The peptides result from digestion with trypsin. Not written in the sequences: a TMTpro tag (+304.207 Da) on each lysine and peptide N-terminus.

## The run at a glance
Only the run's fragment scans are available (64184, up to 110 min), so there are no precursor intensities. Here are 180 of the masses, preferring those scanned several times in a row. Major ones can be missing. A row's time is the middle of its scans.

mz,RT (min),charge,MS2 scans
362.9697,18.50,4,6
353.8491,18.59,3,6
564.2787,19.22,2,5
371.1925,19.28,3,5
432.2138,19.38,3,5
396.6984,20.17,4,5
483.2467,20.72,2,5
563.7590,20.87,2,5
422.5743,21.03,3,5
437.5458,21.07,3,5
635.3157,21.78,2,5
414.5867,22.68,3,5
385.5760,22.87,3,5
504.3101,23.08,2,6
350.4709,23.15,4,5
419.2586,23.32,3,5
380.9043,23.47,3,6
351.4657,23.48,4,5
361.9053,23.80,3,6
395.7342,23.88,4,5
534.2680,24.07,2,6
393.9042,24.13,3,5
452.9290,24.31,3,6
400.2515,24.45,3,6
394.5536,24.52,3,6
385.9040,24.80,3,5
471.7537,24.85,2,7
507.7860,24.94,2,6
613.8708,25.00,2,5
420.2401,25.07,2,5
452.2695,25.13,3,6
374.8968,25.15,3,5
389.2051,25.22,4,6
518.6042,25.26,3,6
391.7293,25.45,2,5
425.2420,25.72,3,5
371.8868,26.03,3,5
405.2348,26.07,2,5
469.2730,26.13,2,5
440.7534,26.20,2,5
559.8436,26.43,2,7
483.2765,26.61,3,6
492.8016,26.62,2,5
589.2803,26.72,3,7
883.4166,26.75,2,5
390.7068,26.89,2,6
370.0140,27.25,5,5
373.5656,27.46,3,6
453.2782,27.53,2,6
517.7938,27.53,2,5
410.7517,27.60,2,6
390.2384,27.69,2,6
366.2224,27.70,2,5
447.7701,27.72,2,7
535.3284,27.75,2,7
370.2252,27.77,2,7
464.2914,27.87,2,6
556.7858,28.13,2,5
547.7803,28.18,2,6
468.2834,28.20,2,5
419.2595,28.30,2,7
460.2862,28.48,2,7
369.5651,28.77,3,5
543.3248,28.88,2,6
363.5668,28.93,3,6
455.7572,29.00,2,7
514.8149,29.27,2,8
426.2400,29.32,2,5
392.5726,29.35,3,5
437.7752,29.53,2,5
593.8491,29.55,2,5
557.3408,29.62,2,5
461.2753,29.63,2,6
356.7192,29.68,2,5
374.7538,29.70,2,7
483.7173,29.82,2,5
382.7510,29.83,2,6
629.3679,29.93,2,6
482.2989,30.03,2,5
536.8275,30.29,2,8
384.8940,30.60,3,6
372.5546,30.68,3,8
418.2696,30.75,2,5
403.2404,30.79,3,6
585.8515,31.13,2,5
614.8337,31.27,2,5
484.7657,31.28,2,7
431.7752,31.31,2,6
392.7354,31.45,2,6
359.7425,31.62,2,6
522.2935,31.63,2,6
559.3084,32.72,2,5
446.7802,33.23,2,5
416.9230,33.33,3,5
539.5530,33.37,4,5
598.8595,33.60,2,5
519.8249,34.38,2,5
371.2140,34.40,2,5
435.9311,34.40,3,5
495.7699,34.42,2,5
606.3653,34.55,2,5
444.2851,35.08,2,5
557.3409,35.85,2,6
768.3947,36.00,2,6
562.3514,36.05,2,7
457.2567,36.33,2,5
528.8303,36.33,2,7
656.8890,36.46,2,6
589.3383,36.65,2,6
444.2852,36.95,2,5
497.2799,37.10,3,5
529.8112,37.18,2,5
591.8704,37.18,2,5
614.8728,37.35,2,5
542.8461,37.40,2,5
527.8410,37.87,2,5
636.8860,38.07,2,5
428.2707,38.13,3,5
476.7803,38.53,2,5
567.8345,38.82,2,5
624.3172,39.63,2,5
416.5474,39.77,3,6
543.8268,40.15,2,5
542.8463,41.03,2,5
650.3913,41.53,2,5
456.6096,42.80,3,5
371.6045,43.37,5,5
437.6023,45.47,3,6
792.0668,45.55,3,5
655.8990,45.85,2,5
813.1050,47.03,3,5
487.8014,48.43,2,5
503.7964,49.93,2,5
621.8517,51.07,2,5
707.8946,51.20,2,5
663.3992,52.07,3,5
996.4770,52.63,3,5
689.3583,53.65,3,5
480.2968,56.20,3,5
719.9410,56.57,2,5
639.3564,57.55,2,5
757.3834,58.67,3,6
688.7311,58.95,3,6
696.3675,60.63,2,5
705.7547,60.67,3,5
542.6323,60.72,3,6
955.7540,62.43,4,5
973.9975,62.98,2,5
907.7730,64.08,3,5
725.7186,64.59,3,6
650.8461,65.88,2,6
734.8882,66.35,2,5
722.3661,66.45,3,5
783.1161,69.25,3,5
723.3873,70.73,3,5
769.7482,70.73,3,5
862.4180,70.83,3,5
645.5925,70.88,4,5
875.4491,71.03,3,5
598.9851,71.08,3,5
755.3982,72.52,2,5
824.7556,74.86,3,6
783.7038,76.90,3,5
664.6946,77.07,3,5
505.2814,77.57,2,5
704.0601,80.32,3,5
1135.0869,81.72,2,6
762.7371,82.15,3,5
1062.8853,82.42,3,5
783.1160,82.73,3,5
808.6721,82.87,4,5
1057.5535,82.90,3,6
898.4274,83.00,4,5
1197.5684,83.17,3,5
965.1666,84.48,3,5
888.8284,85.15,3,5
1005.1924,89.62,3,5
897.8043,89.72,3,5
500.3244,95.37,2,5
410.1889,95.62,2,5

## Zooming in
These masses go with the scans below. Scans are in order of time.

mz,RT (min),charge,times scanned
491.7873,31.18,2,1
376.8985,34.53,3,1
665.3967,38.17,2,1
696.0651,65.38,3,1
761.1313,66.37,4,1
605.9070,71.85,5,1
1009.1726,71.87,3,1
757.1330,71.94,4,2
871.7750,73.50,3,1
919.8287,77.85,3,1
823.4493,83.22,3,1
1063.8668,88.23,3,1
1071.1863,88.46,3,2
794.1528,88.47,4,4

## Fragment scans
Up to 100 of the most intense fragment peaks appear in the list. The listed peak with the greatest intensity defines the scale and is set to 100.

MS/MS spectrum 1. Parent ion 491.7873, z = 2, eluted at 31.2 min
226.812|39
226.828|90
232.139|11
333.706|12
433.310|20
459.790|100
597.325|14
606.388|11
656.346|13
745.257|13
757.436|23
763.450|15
Ranking: not identified

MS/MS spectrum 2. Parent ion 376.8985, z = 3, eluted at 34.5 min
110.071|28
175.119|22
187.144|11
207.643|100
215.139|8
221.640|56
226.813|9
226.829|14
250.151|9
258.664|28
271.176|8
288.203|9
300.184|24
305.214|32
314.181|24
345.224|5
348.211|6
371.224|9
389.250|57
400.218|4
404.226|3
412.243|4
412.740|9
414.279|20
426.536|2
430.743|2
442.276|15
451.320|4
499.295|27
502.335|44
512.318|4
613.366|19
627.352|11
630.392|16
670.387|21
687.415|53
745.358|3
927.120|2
Ranking:
  HGQITIR, probability 99%
Fragment ions: 110.071 is imm. H, 175.119 is y1, 187.144 is IT-28 internal, 215.139 is IT internal, 221.640 is b1(2+), 250.151 is b2(2+), 271.176 is y2-17, 288.203 is y2, 305.214 is tag ion, 314.181 is b3(2+), 371.224 is precursor-17(3+), 389.250 is y3, 400.218 is GQIT internal, 412.243 is b5-18(2+), 414.279 is a1, 442.276 is b1, 499.295 is b2, 502.335 is y4, 613.366 is y5-17, 627.352 is b3, 630.392 is y5, 670.387 is y6-17, 687.415 is y6

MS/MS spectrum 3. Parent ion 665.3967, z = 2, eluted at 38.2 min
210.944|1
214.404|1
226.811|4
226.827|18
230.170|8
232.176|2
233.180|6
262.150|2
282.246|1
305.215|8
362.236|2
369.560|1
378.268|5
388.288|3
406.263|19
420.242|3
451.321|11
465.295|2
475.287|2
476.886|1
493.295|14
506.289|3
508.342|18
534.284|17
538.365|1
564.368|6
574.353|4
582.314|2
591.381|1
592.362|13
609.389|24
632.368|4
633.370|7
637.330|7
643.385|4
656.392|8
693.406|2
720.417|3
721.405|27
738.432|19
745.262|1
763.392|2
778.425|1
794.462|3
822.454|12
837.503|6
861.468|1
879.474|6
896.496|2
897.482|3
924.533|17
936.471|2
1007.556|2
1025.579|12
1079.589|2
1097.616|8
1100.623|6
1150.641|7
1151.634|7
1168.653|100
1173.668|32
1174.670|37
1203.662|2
Ranking: unassigned

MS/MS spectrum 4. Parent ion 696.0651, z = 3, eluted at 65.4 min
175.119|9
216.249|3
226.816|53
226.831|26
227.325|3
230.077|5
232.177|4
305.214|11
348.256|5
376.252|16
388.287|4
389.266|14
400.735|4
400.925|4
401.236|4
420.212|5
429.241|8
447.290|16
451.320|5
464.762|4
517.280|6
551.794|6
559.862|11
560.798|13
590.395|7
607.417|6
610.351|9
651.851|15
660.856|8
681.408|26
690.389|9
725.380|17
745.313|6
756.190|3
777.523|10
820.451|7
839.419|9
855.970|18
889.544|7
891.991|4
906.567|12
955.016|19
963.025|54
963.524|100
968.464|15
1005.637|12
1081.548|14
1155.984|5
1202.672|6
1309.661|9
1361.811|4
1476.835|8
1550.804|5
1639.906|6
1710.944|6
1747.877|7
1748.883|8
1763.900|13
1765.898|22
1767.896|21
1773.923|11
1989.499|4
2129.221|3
Ranking:
  AAYDNELVEAVKR, probability 99%
Fragment ions: 175.119 is y1, 305.214 is tag ion, 348.256 is a1, 376.252 is b1, 389.266 is y4(2+), 447.290 is b2, 559.862 is y7(2+), 590.395 is y2-17, 607.417 is y2, 610.351 is b3, 681.408 is y9(2+), 690.389 is precursor-17(3+), 725.380 is b4, 777.523 is y4, 820.451 is y11(2+), 839.419 is b5, 855.970 is y12(2+), 889.544 is y5-17, 906.567 is y5, 968.464 is b6, 1005.637 is y6, 1081.548 is b7, 1309.661 is b9, 1361.811 is y9, 1476.835 is y10, 1639.906 is y11, 1710.944 is y12

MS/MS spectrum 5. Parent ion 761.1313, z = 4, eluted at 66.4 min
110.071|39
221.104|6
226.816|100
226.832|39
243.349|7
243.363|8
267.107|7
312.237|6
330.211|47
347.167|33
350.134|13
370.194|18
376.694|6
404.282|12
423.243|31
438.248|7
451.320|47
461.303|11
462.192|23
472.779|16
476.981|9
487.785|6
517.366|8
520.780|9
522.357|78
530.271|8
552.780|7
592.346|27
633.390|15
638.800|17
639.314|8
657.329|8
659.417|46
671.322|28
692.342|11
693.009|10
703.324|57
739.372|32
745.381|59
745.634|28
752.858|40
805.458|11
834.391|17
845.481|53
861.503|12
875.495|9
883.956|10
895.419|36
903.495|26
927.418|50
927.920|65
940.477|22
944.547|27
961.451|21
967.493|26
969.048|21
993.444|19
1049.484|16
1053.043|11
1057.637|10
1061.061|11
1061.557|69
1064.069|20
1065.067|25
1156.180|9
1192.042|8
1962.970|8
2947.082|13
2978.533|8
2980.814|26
Ranking:
  GVMM[Oxidation]VEHGDEVYEGMIVGEHAK, probability 98%
Fragment ions: 110.071 is imm. H, 267.107 is EH internal, 330.211 is y3(2+), 350.134 is YEG internal, 423.243 is y5(2+), 451.320 is y1, 461.303 is b2, 472.779 is y6(2+), 522.357 is y2, 552.780 is b7(2+), 592.346 is b3, 638.800 is b9(2+), 659.417 is y3, 692.342 is y16(3+), 703.324 is b10(2+), 739.372 is b4, 752.858 is b11(2+), 834.391 is b12(2+), 845.481 is y5, 903.495 is b6-64, 927.418 is b14(2+), 927.920 is b14(2+) isotope, 944.547 is y6, 967.493 is b6, 1049.484 is b16(2+), 1057.637 is y7, 1192.042 is b19(2+)

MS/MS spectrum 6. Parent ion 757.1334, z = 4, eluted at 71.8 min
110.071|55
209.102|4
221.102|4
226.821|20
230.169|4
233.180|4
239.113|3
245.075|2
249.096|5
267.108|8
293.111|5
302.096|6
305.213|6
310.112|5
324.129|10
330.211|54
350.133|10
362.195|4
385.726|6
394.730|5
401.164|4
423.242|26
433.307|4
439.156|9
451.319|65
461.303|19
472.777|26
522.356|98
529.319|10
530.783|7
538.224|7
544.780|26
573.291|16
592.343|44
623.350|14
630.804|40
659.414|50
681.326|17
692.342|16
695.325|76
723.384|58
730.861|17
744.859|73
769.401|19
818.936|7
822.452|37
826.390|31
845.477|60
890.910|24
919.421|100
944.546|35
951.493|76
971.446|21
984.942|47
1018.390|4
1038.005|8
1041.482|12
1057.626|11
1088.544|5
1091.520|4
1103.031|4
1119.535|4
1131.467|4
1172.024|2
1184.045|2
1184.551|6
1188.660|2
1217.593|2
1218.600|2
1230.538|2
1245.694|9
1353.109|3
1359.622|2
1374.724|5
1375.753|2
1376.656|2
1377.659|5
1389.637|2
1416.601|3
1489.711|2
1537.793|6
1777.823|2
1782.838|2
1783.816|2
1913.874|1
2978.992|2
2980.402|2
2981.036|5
Compared with scan 5, this peptide measures about 15.99 Da lighter. The peaks in common include that scan's y3, y3(2+), y5, y5(2+), y6, y6(2+), y7 and y16(3+). Shifted by that mass, divided by the ion's charge: that scan's b4 to 723.384, b6 to 951.493, b7(2+) to 544.780, b9(2+) to 630.804, b10(2+) to 695.325.
Ranking:
  GVMMVEHGDEVYEGMIVGEHAK, probability 99%
Fragment ions: 110.071 is imm. H, 209.102 is HA internal, 239.113 is EH-28 internal, 245.075 is DE internal, 249.096 is EH-18 internal, 267.108 is EH internal, 293.111 is YE internal, 302.096 is GDE internal, 305.213 is tag ion, 310.112 is HGD internal, 324.129 is EHG internal, 330.211 is y3(2+), 350.133 is YEG internal, 385.726 is y4-18(2+), 394.730 is y4(2+), 401.164 is GDEV internal, 423.242 is y5(2+), 433.307 is a2, 439.156 is EHGD internal, 451.319 is y1, 461.303 is b2, 472.777 is y6(2+), 522.356 is y2, 529.319 is y7(2+), 544.780 is b7(2+), 573.291 is b8(2+), 592.343 is b3, 623.350 is y9(2+), 630.804 is b9(2+), 659.414 is y3, 692.342 is y16(3+), 695.325 is b10(2+), 723.384 is b4, 744.859 is b11(2+), 769.401 is y11(2+), 818.936 is y12(2+), 822.452 is b5, 826.390 is b12(2+), 845.477 is y5, 890.910 is b13(2+), 919.421 is b14(2+), 944.546 is y6, 951.493 is b6, 984.942 is b15(2+), 1038.005 is y16(2+), 1041.482 is b16(2+), 1057.626 is y7, 1088.544 is b7, 1119.535 is b18(2+), 1184.045 is b19(2+), 1188.660 is y8, 1217.593 is y19(2+), 1245.694 is y9, 1374.724 is y10, 1389.637 is b10, 1537.793 is y11

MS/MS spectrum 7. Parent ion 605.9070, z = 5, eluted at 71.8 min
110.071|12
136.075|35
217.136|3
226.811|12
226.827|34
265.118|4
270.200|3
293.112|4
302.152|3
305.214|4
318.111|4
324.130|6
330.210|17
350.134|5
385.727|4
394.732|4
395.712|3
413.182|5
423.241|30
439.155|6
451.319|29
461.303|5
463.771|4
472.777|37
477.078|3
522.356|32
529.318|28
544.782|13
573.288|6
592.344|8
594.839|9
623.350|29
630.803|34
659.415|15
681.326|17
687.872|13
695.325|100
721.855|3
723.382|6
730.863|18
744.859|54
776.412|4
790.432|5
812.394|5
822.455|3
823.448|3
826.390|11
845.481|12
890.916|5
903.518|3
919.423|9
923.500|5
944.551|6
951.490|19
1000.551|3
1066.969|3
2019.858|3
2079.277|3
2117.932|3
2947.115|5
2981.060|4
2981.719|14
The same neutral mass as scan 6, in a different charge state and at about the same time. Recurring here: that scan's y3(2+), y4(2+), y5, y5(2+), y6, y6(2+), y7(2+) and y9(2+).
Ranking:
  GVMMVEHGDEVYEGMIVGEHAK, probability 99%
Fragment ions: 110.071 is imm. H, 136.075 is imm. Y, 265.118 is YE-28 internal, 293.112 is YE internal, 302.152 is GMI internal, 305.214 is tag ion, 318.111 is EGM internal, 324.130 is EHG internal, 330.210 is y3(2+), 350.134 is YEG internal, 385.727 is y4-18(2+), 394.732 is y4(2+), 423.241 is y5(2+), 439.155 is EHGD internal, 451.319 is y1, 461.303 is b2, 463.771 is y6-18(2+), 472.777 is y6(2+), 522.356 is y2, 529.318 is y7(2+), 544.782 is b7(2+), 573.288 is b8(2+), 592.344 is b3, 594.839 is y8(2+), 623.350 is y9(2+), 630.803 is b9(2+), 659.415 is y3, 687.872 is y10(2+), 695.325 is b10(2+), 723.382 is b4, 744.859 is b11(2+), 822.455 is b5, 826.390 is b12(2+), 845.481 is y5, 890.916 is b13(2+), 919.423 is b14(2+), 923.500 is a6, 944.551 is y6, 951.490 is b6

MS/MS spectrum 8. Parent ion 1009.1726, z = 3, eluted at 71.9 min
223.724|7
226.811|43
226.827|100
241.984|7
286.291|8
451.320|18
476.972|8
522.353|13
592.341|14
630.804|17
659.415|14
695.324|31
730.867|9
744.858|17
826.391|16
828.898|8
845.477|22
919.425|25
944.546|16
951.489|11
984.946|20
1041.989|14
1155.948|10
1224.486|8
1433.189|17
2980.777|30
Same neutral mass as scan 7, at another charge and at about the same time. Shared peaks include that scan's b11(2+), b12(2+), b14(2+), y1, y2, y3, y5 and y6.
Ranking:
  GVMMVEHGDEVYEGMIVGEHAK, probability 99%
Fragment ions: 451.320 is y1, 522.353 is y2, 592.341 is b3, 630.804 is b9(2+), 659.415 is y3, 695.324 is b10(2+), 744.858 is b11(2+), 826.391 is b12(2+), 845.477 is y5, 919.425 is b14(2+), 944.546 is y6, 951.489 is b6, 984.946 is b15(2+)

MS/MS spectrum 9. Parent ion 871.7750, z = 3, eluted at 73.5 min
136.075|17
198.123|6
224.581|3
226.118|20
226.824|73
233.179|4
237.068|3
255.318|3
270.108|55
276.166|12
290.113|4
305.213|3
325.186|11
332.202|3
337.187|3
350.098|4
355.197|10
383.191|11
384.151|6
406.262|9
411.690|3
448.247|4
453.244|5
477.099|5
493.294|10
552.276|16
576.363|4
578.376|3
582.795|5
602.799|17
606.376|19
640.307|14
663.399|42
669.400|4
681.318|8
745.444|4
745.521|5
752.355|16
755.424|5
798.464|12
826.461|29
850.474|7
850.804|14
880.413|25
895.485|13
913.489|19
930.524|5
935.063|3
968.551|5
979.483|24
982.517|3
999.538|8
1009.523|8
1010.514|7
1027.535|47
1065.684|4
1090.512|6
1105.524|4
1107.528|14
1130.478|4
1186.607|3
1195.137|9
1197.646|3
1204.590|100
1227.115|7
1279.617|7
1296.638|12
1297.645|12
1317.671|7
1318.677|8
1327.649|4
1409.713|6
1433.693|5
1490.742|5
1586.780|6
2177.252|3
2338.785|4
Ranking:
  TSLGYSNPGDLPQVQAEFETR, probability 99%
Fragment ions: 136.075 is imm. Y, 198.123 is PQ-28 internal, 226.118 is PQ internal, 270.108 is PGD internal, 276.166 is y2, 305.213 is tag ion, 325.186 is PQV internal, 383.191 is PGDL internal, 384.151 is NPGD internal, 406.262 is b1, 453.244 is PQVQ internal, 493.294 is b2, 552.276 is y4, 578.376 is a3, 602.799 is y10(2+), 606.376 is b3, 663.399 is b4, 681.318 is y5, 752.355 is y6, 798.464 is a5, 826.461 is b5, 880.413 is y7, 895.485 is b6-18, 913.489 is b6, 979.483 is y8, 999.538 is a7, 1009.523 is b7-18, 1010.514 is b7-17, 1027.535 is b7, 1090.512 is y9-17, 1107.528 is y9, 1204.590 is y10, 1279.617 is b10-17, 1296.638 is b10, 1297.645 is b10 isotope, 1317.671 is y11, 1318.677 is y11 isotope, 1409.713 is b11, 1586.780 is y14

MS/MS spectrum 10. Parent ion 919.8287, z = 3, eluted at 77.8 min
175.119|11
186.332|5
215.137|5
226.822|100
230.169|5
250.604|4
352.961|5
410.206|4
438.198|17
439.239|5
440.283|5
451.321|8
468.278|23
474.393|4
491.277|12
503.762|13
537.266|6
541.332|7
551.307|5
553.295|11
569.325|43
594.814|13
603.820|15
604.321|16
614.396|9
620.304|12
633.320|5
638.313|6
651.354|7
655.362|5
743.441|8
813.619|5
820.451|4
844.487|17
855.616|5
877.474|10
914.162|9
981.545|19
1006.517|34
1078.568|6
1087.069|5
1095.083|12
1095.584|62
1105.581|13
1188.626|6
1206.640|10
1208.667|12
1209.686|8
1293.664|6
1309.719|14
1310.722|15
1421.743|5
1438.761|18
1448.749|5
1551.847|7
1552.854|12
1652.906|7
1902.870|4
Ranking:
  YTPPGGEVTIETINHTENVIIR, probability 99%
Fragment ions: 175.119 is y1, 215.137 is TI internal, 438.198 is PPGGE internal, 440.283 is a1, 468.278 is b1, 491.277 is y8(2+), 537.266 is PPGGEV internal, 541.332 is a2, 551.307 is b2-18, 569.325 is b2, 614.396 is y5, 655.362 is y11(2+), 743.441 is y6, 820.451 is b5, 844.487 is y7, 877.474 is b6, 914.162 is precursor-17(3+), 981.545 is y8, 1006.517 is b7, 1078.568 is y9-17, 1095.083 is y20(2+), 1095.584 is y9, 1105.581 is b8, 1188.626 is b9-18, 1206.640 is b9, 1208.667 is y10, 1309.719 is y11, 1310.722 is y11 isotope, 1421.743 is y12-17, 1438.761 is y12, 1448.749 is b11, 1551.847 is y13, 1552.854 is y13 isotope, 1652.906 is y14

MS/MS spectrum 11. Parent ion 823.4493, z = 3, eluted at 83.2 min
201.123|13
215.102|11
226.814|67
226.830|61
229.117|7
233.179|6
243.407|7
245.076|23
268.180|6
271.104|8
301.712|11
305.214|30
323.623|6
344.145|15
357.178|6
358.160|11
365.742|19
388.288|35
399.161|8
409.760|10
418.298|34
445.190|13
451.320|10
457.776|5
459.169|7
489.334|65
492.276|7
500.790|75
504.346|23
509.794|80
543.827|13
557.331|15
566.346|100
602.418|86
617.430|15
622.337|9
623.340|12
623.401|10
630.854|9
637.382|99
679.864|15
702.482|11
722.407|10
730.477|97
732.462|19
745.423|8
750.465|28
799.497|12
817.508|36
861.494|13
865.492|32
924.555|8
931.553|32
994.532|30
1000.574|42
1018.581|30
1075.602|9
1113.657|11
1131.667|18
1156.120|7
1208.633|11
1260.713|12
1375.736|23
Ranking:
  LALQSNSLEDVEDLAKD, probability 99%
Fragment ions: 201.123 is SL internal, 215.102 is DV internal, 229.117 is VE internal, 245.076 is ED internal, 305.214 is tag ion, 344.145 is EDV internal, 358.160 is LED internal, 418.298 is b1, 445.190 is SLED internal, 459.169 is DVED internal, 489.334 is b2, 504.346 is AK internal, 566.346 is y2, 602.418 is b3, 617.430 is LAK internal, 637.382 is y3, 702.482 is a4, 730.477 is b4, 732.462 is y4-18, 750.465 is y4, 799.497 is b5-18, 817.508 is b5, 865.492 is y5, 931.553 is b6, 994.532 is y6, 1000.574 is b7-18, 1018.581 is b7, 1075.602 is y7-18, 1113.657 is b8-18, 1131.667 is b8, 1208.633 is y8, 1260.713 is b9, 1375.736 is b10

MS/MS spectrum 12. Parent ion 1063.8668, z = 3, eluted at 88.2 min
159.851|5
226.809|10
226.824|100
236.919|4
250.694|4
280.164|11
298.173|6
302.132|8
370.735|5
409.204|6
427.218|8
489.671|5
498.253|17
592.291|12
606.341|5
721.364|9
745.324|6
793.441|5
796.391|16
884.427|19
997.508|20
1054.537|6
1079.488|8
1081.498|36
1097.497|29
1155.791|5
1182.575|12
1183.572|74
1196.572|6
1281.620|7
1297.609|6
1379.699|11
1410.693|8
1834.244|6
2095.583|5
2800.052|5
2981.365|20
Ranking:
  TAEDYLGEPVTEAVITVP[Oxidation]AYFNDAQR, probability 35%
Fragment ions: 280.164 is PVT-18 internal, 298.173 is PVT internal, 302.132 is TEA internal, 427.218 is EPVT internal, 498.253 is PVTEA internal, 606.341 is b3, 721.364 is b4, 884.427 is b5, 997.508 is b6, 1054.537 is b7, 1079.488 is y9-18, 1097.497 is y9, 1183.572 is b8, 1196.572 is y10, 1297.609 is y11, 1379.699 is b10, 1410.693 is y12

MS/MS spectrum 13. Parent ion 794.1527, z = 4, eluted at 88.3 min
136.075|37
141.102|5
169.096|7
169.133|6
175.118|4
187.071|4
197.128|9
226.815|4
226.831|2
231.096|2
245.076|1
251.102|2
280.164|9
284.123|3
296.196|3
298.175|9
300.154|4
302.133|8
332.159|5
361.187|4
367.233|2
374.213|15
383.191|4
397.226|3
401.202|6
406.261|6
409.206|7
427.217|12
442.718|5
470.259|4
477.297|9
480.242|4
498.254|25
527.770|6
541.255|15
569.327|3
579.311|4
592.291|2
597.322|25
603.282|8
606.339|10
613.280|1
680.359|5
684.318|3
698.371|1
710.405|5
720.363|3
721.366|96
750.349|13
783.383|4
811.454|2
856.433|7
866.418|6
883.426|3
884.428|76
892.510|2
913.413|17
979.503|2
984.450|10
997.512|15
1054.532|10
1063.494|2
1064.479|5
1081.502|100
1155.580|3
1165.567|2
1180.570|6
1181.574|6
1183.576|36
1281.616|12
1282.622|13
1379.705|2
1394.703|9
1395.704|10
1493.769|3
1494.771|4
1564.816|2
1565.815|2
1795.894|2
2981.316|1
Ranking:
  TAEDYLGEPVTEAVITVPAYFNDAQR, probability 99%
Fragment ions: 136.075 is imm. Y, 141.102 is PA-28 internal, 169.096 is PA internal, 169.133 is PV-28 internal, 175.118 is y1, 187.071 is GE internal, 197.128 is PV internal, 231.096 is TE internal, 245.076 is ED internal, 280.164 is PVT-18 internal, 284.123 is GEP internal, 298.175 is PVT internal, 300.154 is LGE internal, 302.133 is TEA internal, 332.159 is PAY internal, 374.213 is y3, 383.191 is GEPV internal, 401.202 is VTEA internal, 406.261 is b1, 427.217 is EPVT internal, 477.297 is b2, 498.254 is PVTEA internal, 541.255 is y9(2+), 597.322 is PVTEAV internal, 603.282 is y5, 606.339 is b3, 721.366 is b4, 750.349 is y6, 856.433 is a5, 866.418 is b5-18, 884.428 is b5, 913.413 is y7, 979.503 is b6-18, 984.450 is y8, 997.512 is b6, 1054.532 is b7, 1063.494 is y9-18, 1064.479 is y9-17, 1081.502 is y9, 1155.580 is a8, 1165.567 is b8-18, 1180.570 is y10, 1181.574 is y10 isotope, 1183.576 is b8, 1281.616 is y11, 1282.622 is y11 isotope, 1379.705 is b10, 1394.703 is y12, 1395.704 is y12 isotope, 1493.769 is y13, 1494.771 is y13 isotope, 1564.816 is y14, 1565.815 is y14 isotope

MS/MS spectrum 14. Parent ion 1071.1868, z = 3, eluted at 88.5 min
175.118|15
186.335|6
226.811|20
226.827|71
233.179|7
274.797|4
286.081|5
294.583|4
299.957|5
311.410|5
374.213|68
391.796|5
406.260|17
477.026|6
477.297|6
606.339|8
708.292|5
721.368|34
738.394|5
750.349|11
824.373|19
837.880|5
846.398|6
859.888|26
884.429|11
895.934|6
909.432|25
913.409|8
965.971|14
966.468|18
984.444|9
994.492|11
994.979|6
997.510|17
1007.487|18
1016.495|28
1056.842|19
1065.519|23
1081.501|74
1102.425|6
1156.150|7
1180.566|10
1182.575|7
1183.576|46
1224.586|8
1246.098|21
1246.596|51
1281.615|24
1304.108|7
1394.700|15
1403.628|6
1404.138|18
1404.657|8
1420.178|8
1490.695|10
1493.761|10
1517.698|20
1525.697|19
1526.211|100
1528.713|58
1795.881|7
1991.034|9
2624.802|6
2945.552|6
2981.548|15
Compared with scan 13, this peptide measures about 37.96 Da heavier. Recurring here: that scan's y6, y7, y8, y9, y10, y11, y12 and y13.
Ranking:
  TAEDYLGEPVTEAVITVPAYFNDAQR plus a calcium ion in place of two protons (+37.947 Da), site not determined, probability 90%
Fragment ions: 175.118 is y1, 374.213 is y3, 406.260 is b1, 477.297 is b2, 606.339 is b3, 708.292 is PAYFND internal, 721.368 is b4, 750.349 is y6, 884.429 is b5, 913.409 is y7, 984.444 is y8, 997.510 is b6, 1081.501 is y9, 1180.566 is y10, 1183.576 is b8, 1246.098 is y22(2+), 1246.596 is y22(2+) isotope, 1281.615 is y11, 1394.700 is y12, 1493.761 is y13

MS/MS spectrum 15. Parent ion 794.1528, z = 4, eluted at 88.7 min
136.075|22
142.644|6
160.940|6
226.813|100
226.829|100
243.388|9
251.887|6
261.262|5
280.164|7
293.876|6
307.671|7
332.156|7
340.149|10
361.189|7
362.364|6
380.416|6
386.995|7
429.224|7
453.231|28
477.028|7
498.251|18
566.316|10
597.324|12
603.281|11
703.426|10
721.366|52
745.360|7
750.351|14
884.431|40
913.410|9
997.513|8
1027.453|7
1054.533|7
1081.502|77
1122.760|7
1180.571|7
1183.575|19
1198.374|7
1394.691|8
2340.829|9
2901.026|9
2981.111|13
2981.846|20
Same precursor as scan 13 and at about the same time. The peaks in common include that scan's b7, b8, y5, y6, y7, y9, y10 and y12.
Ranking:
  TAEDYLGEPVTEAVITVPAYFNDAQR, probability 90%
Fragment ions: 136.075 is imm. Y, 498.251 is PVTEA internal, 597.324 is PVTEAV internal, 603.281 is y5, 721.366 is b4, 750.351 is y6, 884.431 is b5, 913.410 is y7, 997.513 is b6, 1054.533 is b7, 1081.502 is y9, 1180.571 is y10, 1183.575 is b8, 1394.691 is y12

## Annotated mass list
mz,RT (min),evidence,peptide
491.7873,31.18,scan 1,not assigned
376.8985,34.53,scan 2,HGQITIR
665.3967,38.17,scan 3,not assigned
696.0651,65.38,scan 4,AAYDNELVEAVKR
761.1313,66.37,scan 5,GVMM[Oxidation]VEHGDEVYEGMIVGEHAK
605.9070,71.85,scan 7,GVMMVEHGDEVYEGMIVGEHAK
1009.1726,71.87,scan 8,GVMMVEHGDEVYEGMIVGEHAK
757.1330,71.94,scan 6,GVMMVEHGDEVYEGMIVGEHAK
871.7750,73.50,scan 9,TSLGYSNPGDLPQVQAEFETR
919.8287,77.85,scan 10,YTPPGGEVTIETINHTENVIIR
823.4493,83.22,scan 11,LALQSNSLEDVEDLAKD
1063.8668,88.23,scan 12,TAEDYLGEPVTEAVITVP[Oxidation]AYFNDAQR (only a guess)
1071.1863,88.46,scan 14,TAEDYLGEPVTEAVITVPAYFNDAQR with a calcium ion in place of two protons (+37.947 Da) (unlocalised)
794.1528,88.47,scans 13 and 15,TAEDYLGEPVTEAVITVPAYFNDAQR